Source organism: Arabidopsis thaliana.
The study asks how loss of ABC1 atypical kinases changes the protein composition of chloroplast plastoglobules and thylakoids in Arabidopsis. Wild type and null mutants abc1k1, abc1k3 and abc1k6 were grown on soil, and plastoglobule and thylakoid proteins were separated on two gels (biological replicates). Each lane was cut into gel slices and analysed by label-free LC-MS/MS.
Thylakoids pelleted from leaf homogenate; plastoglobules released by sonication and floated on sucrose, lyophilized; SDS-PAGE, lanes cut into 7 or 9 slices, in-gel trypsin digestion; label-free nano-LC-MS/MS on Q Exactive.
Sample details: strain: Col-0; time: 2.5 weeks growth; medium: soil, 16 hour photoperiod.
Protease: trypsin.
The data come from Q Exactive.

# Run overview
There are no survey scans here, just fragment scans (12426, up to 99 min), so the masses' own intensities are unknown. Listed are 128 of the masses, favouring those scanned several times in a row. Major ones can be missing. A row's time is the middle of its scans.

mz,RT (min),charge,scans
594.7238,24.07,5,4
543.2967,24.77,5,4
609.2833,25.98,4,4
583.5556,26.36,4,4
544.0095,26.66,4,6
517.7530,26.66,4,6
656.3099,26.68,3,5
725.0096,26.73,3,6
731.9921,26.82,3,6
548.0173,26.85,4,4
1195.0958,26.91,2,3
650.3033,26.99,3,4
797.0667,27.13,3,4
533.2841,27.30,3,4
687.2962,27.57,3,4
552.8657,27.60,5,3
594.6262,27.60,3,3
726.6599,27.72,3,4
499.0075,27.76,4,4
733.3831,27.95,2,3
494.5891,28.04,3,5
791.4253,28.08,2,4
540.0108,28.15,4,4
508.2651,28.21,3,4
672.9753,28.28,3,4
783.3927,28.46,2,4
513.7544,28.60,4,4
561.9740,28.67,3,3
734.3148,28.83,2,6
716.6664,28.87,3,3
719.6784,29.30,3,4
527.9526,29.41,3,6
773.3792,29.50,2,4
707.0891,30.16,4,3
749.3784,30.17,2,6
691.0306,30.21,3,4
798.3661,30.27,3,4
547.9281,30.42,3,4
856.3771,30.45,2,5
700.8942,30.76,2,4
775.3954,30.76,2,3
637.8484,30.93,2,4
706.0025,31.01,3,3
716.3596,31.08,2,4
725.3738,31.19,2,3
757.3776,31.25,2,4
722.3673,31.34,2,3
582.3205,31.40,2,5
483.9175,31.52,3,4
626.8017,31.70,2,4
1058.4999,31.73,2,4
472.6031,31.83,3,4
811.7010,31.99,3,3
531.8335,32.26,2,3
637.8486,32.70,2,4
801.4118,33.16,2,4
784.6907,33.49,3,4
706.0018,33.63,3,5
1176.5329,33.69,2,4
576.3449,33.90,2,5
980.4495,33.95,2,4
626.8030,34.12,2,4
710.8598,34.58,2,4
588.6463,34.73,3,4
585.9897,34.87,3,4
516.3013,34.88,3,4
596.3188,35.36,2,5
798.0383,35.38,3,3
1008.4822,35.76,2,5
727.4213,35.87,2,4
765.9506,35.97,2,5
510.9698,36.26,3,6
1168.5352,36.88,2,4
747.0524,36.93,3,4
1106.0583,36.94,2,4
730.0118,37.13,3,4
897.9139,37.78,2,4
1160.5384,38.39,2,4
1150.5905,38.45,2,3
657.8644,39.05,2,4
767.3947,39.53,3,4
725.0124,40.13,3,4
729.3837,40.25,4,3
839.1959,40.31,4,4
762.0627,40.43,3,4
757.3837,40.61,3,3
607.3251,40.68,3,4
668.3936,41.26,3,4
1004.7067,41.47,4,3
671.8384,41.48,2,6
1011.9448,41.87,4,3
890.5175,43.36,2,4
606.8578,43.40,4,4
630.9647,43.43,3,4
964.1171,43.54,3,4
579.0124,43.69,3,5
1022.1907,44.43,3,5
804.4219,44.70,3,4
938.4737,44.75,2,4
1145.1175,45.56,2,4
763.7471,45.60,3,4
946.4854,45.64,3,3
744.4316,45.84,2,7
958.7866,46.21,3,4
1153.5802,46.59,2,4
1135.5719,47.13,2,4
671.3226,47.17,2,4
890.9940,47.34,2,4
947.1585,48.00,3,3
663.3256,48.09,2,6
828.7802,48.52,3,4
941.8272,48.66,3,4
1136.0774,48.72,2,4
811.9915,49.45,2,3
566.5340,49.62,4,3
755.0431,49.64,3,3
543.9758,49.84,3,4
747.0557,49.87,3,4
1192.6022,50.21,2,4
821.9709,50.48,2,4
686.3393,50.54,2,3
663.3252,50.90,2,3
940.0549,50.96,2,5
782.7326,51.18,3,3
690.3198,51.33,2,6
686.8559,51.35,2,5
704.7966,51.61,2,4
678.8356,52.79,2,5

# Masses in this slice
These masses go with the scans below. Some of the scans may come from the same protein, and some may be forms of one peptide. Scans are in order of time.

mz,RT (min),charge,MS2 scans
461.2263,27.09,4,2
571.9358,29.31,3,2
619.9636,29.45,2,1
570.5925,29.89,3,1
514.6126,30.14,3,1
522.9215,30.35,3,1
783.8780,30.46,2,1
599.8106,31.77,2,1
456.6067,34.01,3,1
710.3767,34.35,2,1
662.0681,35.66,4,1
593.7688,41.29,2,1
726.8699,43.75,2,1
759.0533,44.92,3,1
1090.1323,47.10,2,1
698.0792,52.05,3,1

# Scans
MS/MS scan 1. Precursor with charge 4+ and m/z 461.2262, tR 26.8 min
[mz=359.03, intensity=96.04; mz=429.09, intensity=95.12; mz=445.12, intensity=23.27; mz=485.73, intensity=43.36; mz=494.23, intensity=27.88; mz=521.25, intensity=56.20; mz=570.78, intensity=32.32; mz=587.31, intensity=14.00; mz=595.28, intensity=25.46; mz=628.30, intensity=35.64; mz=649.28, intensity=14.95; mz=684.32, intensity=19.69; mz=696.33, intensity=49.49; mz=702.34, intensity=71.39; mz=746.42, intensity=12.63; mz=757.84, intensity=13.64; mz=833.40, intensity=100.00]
Candidate sequences:
1) KSLEEDVAHHTTGDFR	firm, 99%
From: Annexin D1 (ANN1, Q9SYT0)
Ions assigned:
y8(2+)	485.73
y4	494.23
y9(2+)	521.25
y10(2+)	570.78
b5	587.31
y5	595.28
y11(2+)	628.30
b6-H2O	684.32
y6	696.33
b6	702.34
y7	833.40

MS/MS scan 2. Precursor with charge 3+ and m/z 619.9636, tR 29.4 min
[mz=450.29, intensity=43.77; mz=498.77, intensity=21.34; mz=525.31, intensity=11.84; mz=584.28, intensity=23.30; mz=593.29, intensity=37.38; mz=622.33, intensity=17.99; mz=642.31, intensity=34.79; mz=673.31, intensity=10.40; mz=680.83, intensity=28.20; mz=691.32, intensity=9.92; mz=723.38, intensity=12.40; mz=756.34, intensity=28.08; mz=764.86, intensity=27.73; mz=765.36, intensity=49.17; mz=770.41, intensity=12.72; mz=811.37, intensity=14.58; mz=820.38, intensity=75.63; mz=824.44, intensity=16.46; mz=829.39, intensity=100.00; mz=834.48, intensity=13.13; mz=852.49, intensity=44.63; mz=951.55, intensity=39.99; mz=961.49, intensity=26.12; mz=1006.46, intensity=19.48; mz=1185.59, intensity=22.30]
Candidate sequences:
1) SLEEDVAH[Oxidation]HTTGDFRK	speculative, 35%
2) anything else	fair, 65%
From: Annexin D1 (ANN1, Q9SYT0), if the peptide is right
Ions assigned:
y10-H2O(2+)	584.28
y10(2+)	593.29
y5	622.33
b6	673.31
y6	723.38
y13-NH3(2+)	756.34
y13(2+)	764.86
y13(2+) M+1	765.36
y14-H2O(2+)	820.38
y7	824.44
y14(2+)	829.39
y8	961.49
y10	1185.59

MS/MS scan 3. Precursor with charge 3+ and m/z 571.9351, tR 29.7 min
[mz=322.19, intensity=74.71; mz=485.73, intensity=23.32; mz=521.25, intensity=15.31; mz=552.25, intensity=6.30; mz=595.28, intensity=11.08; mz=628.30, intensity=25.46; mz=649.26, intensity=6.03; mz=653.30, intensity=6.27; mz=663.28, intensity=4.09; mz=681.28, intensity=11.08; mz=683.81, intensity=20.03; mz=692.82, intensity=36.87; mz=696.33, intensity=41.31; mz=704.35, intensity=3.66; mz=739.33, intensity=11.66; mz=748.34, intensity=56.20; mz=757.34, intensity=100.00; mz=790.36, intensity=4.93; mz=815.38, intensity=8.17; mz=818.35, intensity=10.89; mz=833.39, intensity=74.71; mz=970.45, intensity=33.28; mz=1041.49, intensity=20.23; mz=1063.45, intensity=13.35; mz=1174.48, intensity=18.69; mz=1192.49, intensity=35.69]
Against scan 1, the neutral mass is about 128.09 Da lighter. Recurring here: scan 1's y5, y6, y7, y8(2+), y9(2+) and y11(2+).
Candidate sequences:
1) SLEEDVAHHTTGDFR	firm, 99%
From: Annexin D1 (ANN1, Q9SYT0)
Ions assigned:
y2	322.19
y8(2+)	485.73
y9(2+)	521.25
y5	595.28
y11(2+)	628.30
y12-H2O(2+)	683.81
y12(2+)	692.82
y6	696.33
y13-H2O(2+)	748.34
y13(2+)	757.34
y7-H2O	815.38
y7	833.39
y8	970.45
y9	1041.49

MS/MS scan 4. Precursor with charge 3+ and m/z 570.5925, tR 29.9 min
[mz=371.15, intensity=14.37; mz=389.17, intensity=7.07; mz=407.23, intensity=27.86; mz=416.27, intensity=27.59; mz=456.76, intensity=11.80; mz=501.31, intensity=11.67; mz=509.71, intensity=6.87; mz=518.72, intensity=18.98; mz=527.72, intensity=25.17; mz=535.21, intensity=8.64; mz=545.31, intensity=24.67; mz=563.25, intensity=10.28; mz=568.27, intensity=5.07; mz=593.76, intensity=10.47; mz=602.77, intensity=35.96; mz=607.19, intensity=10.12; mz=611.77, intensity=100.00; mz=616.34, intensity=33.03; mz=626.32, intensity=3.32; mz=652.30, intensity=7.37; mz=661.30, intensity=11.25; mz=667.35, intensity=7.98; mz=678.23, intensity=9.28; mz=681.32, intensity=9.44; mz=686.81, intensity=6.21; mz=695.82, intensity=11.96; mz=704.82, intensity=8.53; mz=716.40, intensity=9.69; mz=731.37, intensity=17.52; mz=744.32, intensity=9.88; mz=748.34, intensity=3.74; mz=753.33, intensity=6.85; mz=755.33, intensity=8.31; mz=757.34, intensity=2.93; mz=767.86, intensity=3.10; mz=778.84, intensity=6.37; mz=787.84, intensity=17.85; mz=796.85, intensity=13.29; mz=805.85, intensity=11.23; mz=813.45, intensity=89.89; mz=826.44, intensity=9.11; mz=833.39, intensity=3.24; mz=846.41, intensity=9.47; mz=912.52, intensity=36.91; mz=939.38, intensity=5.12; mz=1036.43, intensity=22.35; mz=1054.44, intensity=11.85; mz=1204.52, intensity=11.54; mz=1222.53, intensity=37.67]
Candidate sequences:
1) VSDSVPAPSDDAEQLR with an aluminium ion in place of three protons (+23.958 Da); the site is not settled	good, 90%
From: Annexin D1 (ANN1, Q9SYT0)
Ions assigned:
b4-H2O	371.15
b4	389.17
y3	416.27
y9-H2O(2+)	518.72
y9(2+)	527.72
y4	545.31
y10(2+)	563.25
y11-H2O(2+)	602.77
int PAPSD[Cation:Al]D	607.19
y11(2+)	611.77
y5	616.34
y12-H2O(2+)	652.30
y12(2+)	661.30
y13-H2O(2+)	695.82
y13(2+)	704.82
y6	731.37
y14-H2O(2+)	753.33
y15-H2O(2+)	796.85
y15(2+)	805.85
y8-H2O	939.38
y9-H2O	1036.43
y9	1054.44
y11-H2O	1204.52
y11	1222.53

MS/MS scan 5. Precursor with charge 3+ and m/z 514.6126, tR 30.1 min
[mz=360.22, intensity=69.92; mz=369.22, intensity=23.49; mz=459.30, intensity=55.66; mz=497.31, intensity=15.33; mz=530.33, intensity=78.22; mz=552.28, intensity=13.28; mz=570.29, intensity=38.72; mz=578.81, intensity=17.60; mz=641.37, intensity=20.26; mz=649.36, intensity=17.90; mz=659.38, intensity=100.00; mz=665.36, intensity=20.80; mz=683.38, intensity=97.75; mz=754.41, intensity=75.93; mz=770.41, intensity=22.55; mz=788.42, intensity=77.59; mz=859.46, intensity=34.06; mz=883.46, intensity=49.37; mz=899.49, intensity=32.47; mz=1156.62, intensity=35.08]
Candidate sequences:
1) ADAKPSLAEEAVAAAK	firm, 99%
From: Peroxisomal membrane protein PEX14 (PEX14, Q9FXT6)
Ions assigned:
y4	360.22
y5	459.30
y6	530.33
b6-H2O	552.28
b6	570.29
y12(2+)	578.81
y7-H2O	641.37
y7	659.38
b7-H2O	665.36
b7	683.38
b8	754.41
y8-H2O	770.41
y8	788.42
y9	859.46
b9	883.46
y12	1156.62

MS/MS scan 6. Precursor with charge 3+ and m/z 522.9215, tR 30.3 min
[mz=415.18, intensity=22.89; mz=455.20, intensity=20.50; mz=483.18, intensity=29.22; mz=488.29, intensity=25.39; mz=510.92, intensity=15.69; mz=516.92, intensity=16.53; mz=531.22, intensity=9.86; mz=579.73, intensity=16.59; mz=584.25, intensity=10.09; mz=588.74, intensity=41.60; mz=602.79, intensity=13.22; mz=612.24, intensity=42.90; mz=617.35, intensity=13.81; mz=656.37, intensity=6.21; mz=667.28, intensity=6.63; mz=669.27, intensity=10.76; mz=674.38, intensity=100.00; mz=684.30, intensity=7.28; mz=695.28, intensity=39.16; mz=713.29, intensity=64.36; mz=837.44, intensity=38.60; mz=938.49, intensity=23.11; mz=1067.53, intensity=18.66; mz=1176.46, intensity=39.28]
Candidate sequences:
1) QAYHETYGEDLLK	firm, 99%
From: Annexin D1 (ANN1, Q9SYT0)
Ions assigned:
prec-H2O(3+)	516.92
b9-H2O(2+)	531.22
b10-H2O(2+)	588.74
y10(2+)	602.79
b5-NH3	612.24
y5	617.35
y6-H2O	656.37
y6	674.38
b6-NH3	713.29
y7	837.44
y8	938.49
y9	1067.53
b10-H2O	1176.46

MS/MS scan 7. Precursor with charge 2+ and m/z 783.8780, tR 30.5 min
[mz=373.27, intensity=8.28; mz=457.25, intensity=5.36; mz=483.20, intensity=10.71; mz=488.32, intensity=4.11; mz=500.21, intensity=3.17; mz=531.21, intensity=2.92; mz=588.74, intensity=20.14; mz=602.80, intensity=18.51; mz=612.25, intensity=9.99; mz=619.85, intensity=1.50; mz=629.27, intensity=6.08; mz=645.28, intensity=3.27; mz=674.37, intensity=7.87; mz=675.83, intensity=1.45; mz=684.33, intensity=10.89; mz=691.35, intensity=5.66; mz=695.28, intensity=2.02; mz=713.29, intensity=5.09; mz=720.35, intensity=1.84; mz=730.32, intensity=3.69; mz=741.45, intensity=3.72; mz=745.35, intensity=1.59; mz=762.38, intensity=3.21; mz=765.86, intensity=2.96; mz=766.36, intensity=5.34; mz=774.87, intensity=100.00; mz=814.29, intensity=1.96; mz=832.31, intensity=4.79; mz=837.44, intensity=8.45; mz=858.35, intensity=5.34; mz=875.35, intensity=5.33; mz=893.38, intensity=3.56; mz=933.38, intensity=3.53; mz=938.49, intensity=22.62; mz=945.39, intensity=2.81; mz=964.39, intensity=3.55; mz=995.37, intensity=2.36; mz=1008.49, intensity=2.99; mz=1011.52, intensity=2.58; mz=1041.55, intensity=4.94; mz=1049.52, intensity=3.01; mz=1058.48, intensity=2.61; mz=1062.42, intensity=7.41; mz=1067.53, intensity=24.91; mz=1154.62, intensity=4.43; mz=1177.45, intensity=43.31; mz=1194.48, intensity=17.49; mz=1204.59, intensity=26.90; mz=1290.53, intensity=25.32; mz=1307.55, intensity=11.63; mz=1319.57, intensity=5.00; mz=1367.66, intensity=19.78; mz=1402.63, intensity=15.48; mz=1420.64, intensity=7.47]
Same neutral mass as scan 6, at another charge and at about the same time. The peaks in common include that scan's y6, y7, y8, y9 and y10(2+).
Candidate sequences:
1) QAYHETYGEDLLK	firm, 99%
From: Annexin D1 (ANN1, Q9SYT0)
Ions assigned:
b4-NH3	483.20
y4	488.32
b10-H2O(2+)	588.74
y10(2+)	602.80
b5-NH3	612.25
b5	629.27
b11-H2O(2+)	645.28
y6	674.37
y11-NH3(2+)	675.83
y11(2+)	684.33
b6-NH3	713.29
b6	730.32
prec-H2O(2+)	774.87
y7	837.44
b7	893.38
b8-NH3	933.38
y8	938.49
y9-H2O	1049.52
b9-NH3	1062.42
y9	1067.53
b10-NH3	1177.45
b10	1194.48
y10	1204.59
b11-NH3	1290.53
b11	1307.55
y11	1367.66
b12-H2O	1402.63
b12	1420.64

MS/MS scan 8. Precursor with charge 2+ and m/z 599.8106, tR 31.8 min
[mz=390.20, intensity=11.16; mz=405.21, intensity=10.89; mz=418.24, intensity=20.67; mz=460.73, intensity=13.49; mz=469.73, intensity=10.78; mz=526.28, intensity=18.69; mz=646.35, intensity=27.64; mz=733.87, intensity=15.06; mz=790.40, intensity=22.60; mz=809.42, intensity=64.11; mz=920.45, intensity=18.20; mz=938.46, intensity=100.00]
Candidate sequences:
1) FLEYLDKDR	good, 90%
From: ATP-dependent zinc metalloprotease FTSH 2, chloroplastic (FTSH2, O80860)
Ions assigned:
b3	390.20
y6(2+)	405.21
y3	418.24
y7-H2O(2+)	460.73
y7(2+)	469.73
y8(2+)	526.28
y5	646.35
y6	809.42
y7-H2O	920.45
y7	938.46

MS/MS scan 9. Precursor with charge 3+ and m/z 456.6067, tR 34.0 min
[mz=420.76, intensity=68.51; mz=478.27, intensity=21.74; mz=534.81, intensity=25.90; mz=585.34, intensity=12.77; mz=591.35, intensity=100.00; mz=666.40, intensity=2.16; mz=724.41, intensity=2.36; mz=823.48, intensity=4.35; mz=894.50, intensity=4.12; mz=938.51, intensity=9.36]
Candidate sequences:
1) SVLIDVRPEALR	good, 90%
From: hypothetical protein (AT9943_LOCUS14067, A0A7G2ESL0)
Ions assigned:
y7(2+)	420.76
y8(2+)	478.27
y9(2+)	534.81
y5	585.34
y10(2+)	591.35
y6-NH3	724.41
y7-NH3	823.48
y8-NH3	938.51

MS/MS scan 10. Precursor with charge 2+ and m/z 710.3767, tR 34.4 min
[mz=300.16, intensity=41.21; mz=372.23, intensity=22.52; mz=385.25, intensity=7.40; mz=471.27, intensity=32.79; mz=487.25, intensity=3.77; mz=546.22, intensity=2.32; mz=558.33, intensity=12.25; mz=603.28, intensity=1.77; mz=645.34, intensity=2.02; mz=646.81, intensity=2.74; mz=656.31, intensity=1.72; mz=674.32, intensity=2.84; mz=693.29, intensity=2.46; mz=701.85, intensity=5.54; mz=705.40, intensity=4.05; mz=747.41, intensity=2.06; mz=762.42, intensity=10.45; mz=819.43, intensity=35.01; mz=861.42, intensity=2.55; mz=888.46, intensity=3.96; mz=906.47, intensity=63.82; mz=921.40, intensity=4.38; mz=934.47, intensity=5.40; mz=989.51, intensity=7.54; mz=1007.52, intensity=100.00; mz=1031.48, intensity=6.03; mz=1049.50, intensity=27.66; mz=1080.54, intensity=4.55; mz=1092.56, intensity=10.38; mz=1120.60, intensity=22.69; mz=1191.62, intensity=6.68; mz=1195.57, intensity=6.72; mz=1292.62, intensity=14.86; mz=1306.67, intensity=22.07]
Candidate sequences:
1) IGEITSGGFSPNLK	firm, 99%
From: Aminomethyltransferase, mitochondrial (GDCST, O65396)
Ions assigned:
b3	300.16
y5	558.33
y6	705.40
y7	762.42
y9-H2O	888.46
y9	906.47
y10-H2O	989.51
y10	1007.52
y11	1120.60
y13	1306.67
Probable co-eluting peptide: KPDFDAFIDPQK, charge 2, m/z 710.86; its peaks: y3 372.23, y4 487.25, b5 603.28, b6 674.32, y6 747.41, b8 934.47, b9 1049.50, y9 1080.54, y10 1195.57, y11 1292.62

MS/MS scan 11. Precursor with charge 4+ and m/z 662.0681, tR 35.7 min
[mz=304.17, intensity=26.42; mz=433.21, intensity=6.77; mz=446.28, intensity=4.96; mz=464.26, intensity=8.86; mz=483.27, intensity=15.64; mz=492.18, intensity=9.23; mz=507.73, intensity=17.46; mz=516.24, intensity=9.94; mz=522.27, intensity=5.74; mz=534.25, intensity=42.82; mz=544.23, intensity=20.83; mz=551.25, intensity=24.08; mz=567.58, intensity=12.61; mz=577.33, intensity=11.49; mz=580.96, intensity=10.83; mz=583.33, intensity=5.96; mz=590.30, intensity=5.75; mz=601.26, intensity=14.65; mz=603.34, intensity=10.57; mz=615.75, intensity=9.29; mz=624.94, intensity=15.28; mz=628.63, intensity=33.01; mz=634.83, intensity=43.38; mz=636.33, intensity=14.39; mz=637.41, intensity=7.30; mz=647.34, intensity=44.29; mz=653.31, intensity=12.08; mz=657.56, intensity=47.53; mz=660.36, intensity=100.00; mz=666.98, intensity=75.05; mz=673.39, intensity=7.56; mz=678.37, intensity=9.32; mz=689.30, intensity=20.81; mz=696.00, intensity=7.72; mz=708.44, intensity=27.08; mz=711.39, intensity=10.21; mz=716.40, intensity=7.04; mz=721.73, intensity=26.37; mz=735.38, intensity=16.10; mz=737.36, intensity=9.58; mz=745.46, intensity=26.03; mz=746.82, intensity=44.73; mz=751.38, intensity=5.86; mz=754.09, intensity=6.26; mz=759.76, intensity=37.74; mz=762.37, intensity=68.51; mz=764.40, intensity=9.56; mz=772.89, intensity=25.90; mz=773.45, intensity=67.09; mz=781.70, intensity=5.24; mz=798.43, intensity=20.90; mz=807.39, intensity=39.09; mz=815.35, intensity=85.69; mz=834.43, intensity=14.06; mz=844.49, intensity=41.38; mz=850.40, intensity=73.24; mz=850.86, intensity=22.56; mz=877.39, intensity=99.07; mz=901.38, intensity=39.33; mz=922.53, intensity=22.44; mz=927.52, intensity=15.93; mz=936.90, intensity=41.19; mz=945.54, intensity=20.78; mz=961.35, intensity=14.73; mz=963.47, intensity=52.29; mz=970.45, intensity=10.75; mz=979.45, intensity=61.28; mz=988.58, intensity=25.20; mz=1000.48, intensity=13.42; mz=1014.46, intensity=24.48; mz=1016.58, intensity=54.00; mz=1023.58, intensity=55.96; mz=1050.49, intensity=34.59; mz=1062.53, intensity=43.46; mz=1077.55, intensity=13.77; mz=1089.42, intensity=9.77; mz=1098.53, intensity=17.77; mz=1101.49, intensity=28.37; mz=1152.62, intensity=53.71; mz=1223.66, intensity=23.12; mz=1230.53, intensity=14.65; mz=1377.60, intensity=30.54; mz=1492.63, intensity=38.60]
Candidate sequences:
1) RIWFGIATAHDFESHDDITEER	firm, 99%
From: Photosystem I P700 chlorophyll a apoprotein A2 (psaB, P56767)
Ions assigned:
y3	433.21
b8-H2O(2+)	464.26
y8(2+)	507.73
y4-H2O	516.24
y4	534.25
y9(2+)	551.25
y14(3+)	567.58
b10(2+)	577.33
b15(3+)	590.30
y15(3+)	601.26
b4	603.34
y16(3+)	624.94
b16(3+)	628.63
b11(2+)	634.83
y5	647.34
prec-H2O(4+)	657.56
b5	660.36
b17(3+)	666.98
y11(2+)	689.30
a6	745.46
y12(2+)	746.82
y6	762.37
b13(2+)	772.89
b6	773.45
b14-H2O(2+)	807.39
y13(2+)	815.35
b7	844.49
y14(2+)	850.86
y7	877.39
y15(2+)	901.38
b8-H2O	927.52
y16(2+)	936.90
b8	945.54
a9	988.58
y8	1014.46
b9	1016.58
b19-NH3(2+)	1098.53
y9	1101.49
y10	1230.53
y11	1377.60
y12	1492.63

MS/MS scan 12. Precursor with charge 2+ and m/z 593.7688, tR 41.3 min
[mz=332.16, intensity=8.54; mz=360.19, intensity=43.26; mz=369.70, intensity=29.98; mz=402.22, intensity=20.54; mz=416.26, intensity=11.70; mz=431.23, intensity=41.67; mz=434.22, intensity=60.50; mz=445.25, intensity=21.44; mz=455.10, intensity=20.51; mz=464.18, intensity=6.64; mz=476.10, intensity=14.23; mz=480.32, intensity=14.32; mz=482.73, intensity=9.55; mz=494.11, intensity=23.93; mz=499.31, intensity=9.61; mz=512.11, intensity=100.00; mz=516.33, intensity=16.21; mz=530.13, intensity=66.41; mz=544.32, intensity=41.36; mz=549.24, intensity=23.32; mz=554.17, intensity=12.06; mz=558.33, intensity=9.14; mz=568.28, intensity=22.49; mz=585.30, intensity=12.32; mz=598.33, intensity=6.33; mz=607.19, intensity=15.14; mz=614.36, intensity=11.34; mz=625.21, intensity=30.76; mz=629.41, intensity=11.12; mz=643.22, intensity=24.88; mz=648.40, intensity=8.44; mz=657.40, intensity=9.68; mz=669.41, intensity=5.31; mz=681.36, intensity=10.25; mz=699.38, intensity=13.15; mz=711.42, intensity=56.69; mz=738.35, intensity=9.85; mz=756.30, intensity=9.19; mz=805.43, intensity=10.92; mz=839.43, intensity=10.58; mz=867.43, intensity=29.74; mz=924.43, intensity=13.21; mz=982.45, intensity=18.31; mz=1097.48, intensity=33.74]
Candidate sequences:
1) M[Oxidation]LVALLGEDDA with an aluminium ion in place of three protons (+23.958 Da); the site is not settled	good, 90%
From: Annexin D1 (ANN1, Q9SYT0)
Ions assigned:
b3	360.19
b4	431.23
y4-H2O	455.10
y5	530.13
b5	544.32
y6-H2O	625.21
a6	629.41
y6	643.22
b6	657.40
y7	756.30
a8	839.43
b8	867.43
b9	982.45
b10	1097.48

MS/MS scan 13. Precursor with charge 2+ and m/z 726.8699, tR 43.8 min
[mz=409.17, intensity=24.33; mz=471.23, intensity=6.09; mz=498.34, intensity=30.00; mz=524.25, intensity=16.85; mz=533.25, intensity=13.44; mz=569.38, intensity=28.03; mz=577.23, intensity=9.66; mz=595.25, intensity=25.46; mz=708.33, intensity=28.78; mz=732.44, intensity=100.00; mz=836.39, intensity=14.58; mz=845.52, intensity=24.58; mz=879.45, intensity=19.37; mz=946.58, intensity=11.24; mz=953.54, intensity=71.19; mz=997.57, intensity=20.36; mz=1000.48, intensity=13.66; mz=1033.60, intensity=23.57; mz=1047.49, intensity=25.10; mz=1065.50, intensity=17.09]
Candidate sequences: none found

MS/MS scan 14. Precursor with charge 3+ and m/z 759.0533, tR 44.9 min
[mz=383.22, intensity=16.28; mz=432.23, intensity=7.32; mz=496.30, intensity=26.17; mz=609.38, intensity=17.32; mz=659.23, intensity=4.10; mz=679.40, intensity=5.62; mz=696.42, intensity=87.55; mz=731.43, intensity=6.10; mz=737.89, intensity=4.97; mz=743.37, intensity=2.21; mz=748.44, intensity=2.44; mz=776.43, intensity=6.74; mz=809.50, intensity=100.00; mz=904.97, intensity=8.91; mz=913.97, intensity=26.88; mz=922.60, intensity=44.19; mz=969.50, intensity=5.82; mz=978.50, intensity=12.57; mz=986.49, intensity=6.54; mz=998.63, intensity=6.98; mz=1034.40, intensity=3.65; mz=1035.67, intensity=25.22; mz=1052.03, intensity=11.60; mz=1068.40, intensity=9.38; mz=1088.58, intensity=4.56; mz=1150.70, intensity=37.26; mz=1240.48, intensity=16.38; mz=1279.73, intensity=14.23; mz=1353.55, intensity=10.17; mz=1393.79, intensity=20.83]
Candidate sequences:
1) TAFEGW[Dioxidation]GTNEDLIISILAHR	good, 85%
2) anything else	speculative, 15%
From: Annexin D1 (ANN1, Q9SYT0)
Ions assigned:
y3	383.22
y4	496.30
y5	609.38
y6-NH3	679.40
y6	696.42
y14(2+)	776.43
y7	809.50
y16-H2O(2+)	904.97
y16(2+)	913.97
y8	922.60
y17-H2O(2+)	969.50
y17(2+)	978.50
y9	1035.67
y18(2+)	1052.03
y10	1150.70
b11	1240.48
y11	1279.73
b12	1353.55
y12	1393.79

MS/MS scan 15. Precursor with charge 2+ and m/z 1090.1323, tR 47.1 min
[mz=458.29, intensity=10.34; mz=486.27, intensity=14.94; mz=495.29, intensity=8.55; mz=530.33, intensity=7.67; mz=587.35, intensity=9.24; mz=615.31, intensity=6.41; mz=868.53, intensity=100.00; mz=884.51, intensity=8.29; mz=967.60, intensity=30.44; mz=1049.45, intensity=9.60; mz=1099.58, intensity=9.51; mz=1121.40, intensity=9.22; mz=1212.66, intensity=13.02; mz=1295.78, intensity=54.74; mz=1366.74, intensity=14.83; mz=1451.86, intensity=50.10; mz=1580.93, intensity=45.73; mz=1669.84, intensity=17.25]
Candidate sequences:
1) IPAGFLEGVTNIVPALGGVNLK	good, 90%
From: hypothetical protein (AT9943_LOCUS9304, A0A7G2EH17)
Ions assigned:
b5	486.27
int PALGGV	495.29
y5	530.33
y6	587.35
int PAGFLE	615.31
y9	868.53
y10	967.60
b11	1099.58
b12	1212.66
y13	1295.78
y15	1451.86
y16	1580.93

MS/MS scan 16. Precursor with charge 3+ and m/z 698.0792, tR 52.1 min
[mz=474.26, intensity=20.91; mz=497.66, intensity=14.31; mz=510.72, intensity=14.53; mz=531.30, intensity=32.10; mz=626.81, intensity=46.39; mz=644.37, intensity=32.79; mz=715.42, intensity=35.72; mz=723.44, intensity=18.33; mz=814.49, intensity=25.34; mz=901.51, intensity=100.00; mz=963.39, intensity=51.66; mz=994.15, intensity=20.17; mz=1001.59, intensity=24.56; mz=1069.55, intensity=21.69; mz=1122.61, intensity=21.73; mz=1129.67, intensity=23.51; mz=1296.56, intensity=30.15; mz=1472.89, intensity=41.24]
Candidate sequences:
1) VLSPVGAVLQQVSVAIGGLER	good, 90%
From: hypothetical protein (AT9943_LOCUS14067, A0A7G2ESL0)
Ions assigned:
y6	644.37
y7	715.42
b8	723.44
y8	814.49
y9	901.51

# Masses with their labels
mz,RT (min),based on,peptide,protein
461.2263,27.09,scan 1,KSLEEDVAHHTTGDFR,ANN1
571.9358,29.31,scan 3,SLEEDVAHHTTGDFR,ANN1
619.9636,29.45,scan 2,SLEEDVAH[Oxidation]HTTGDFRK (only a guess),"ANN1, if the peptide is right"
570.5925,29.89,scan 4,"VSDSVPAPSDDAEQLR and an aluminium ion in place of three protons (+23.958 Da), position not fixed by the fragments",ANN1
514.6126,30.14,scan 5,ADAKPSLAEEAVAAAK,PEX14
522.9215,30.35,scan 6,QAYHETYGEDLLK,ANN1
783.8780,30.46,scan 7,QAYHETYGEDLLK,ANN1
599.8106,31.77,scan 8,FLEYLDKDR,FTSH2
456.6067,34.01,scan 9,SVLIDVRPEALR,hypothetical protein (A0A7G2ESL0)
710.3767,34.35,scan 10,IGEITSGGFSPNLK,GDCST
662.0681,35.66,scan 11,RIWFGIATAHDFESHDDITEER,psaB
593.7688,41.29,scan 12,"M[Oxidation]LVALLGEDDA, carrying an aluminium ion in place of three protons (+23.958 Da) at an undetermined site",ANN1
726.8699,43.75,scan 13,unknown,-
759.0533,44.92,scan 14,TAFEGW[Dioxidation]GTNEDLIISILAHR,ANN1
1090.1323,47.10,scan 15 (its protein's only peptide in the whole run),IPAGFLEGVTNIVPALGGVNLK,hypothetical protein (A0A7G2EH17) (rests on one peptide)
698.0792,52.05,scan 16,VLSPVGAVLQQVSVAIGGLER,hypothetical protein (A0A7G2ESL0)

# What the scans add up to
- Scans 1, 3, 4, 6, 7, 12 and 14: 6 peptides of Annexin D1 (ANN1, Q9SYT0). These scans cover residues 6-41, 51-63, 131-146 and 307-317 of its 317 residues. Scan 2 may belong here too.
- Scans 9 and 16: 2 peptides of hypothetical protein (AT9943_LOCUS14067, A0A7G2ESL0). These scans cover residues 306-326 and 380-391 of its 717 residues.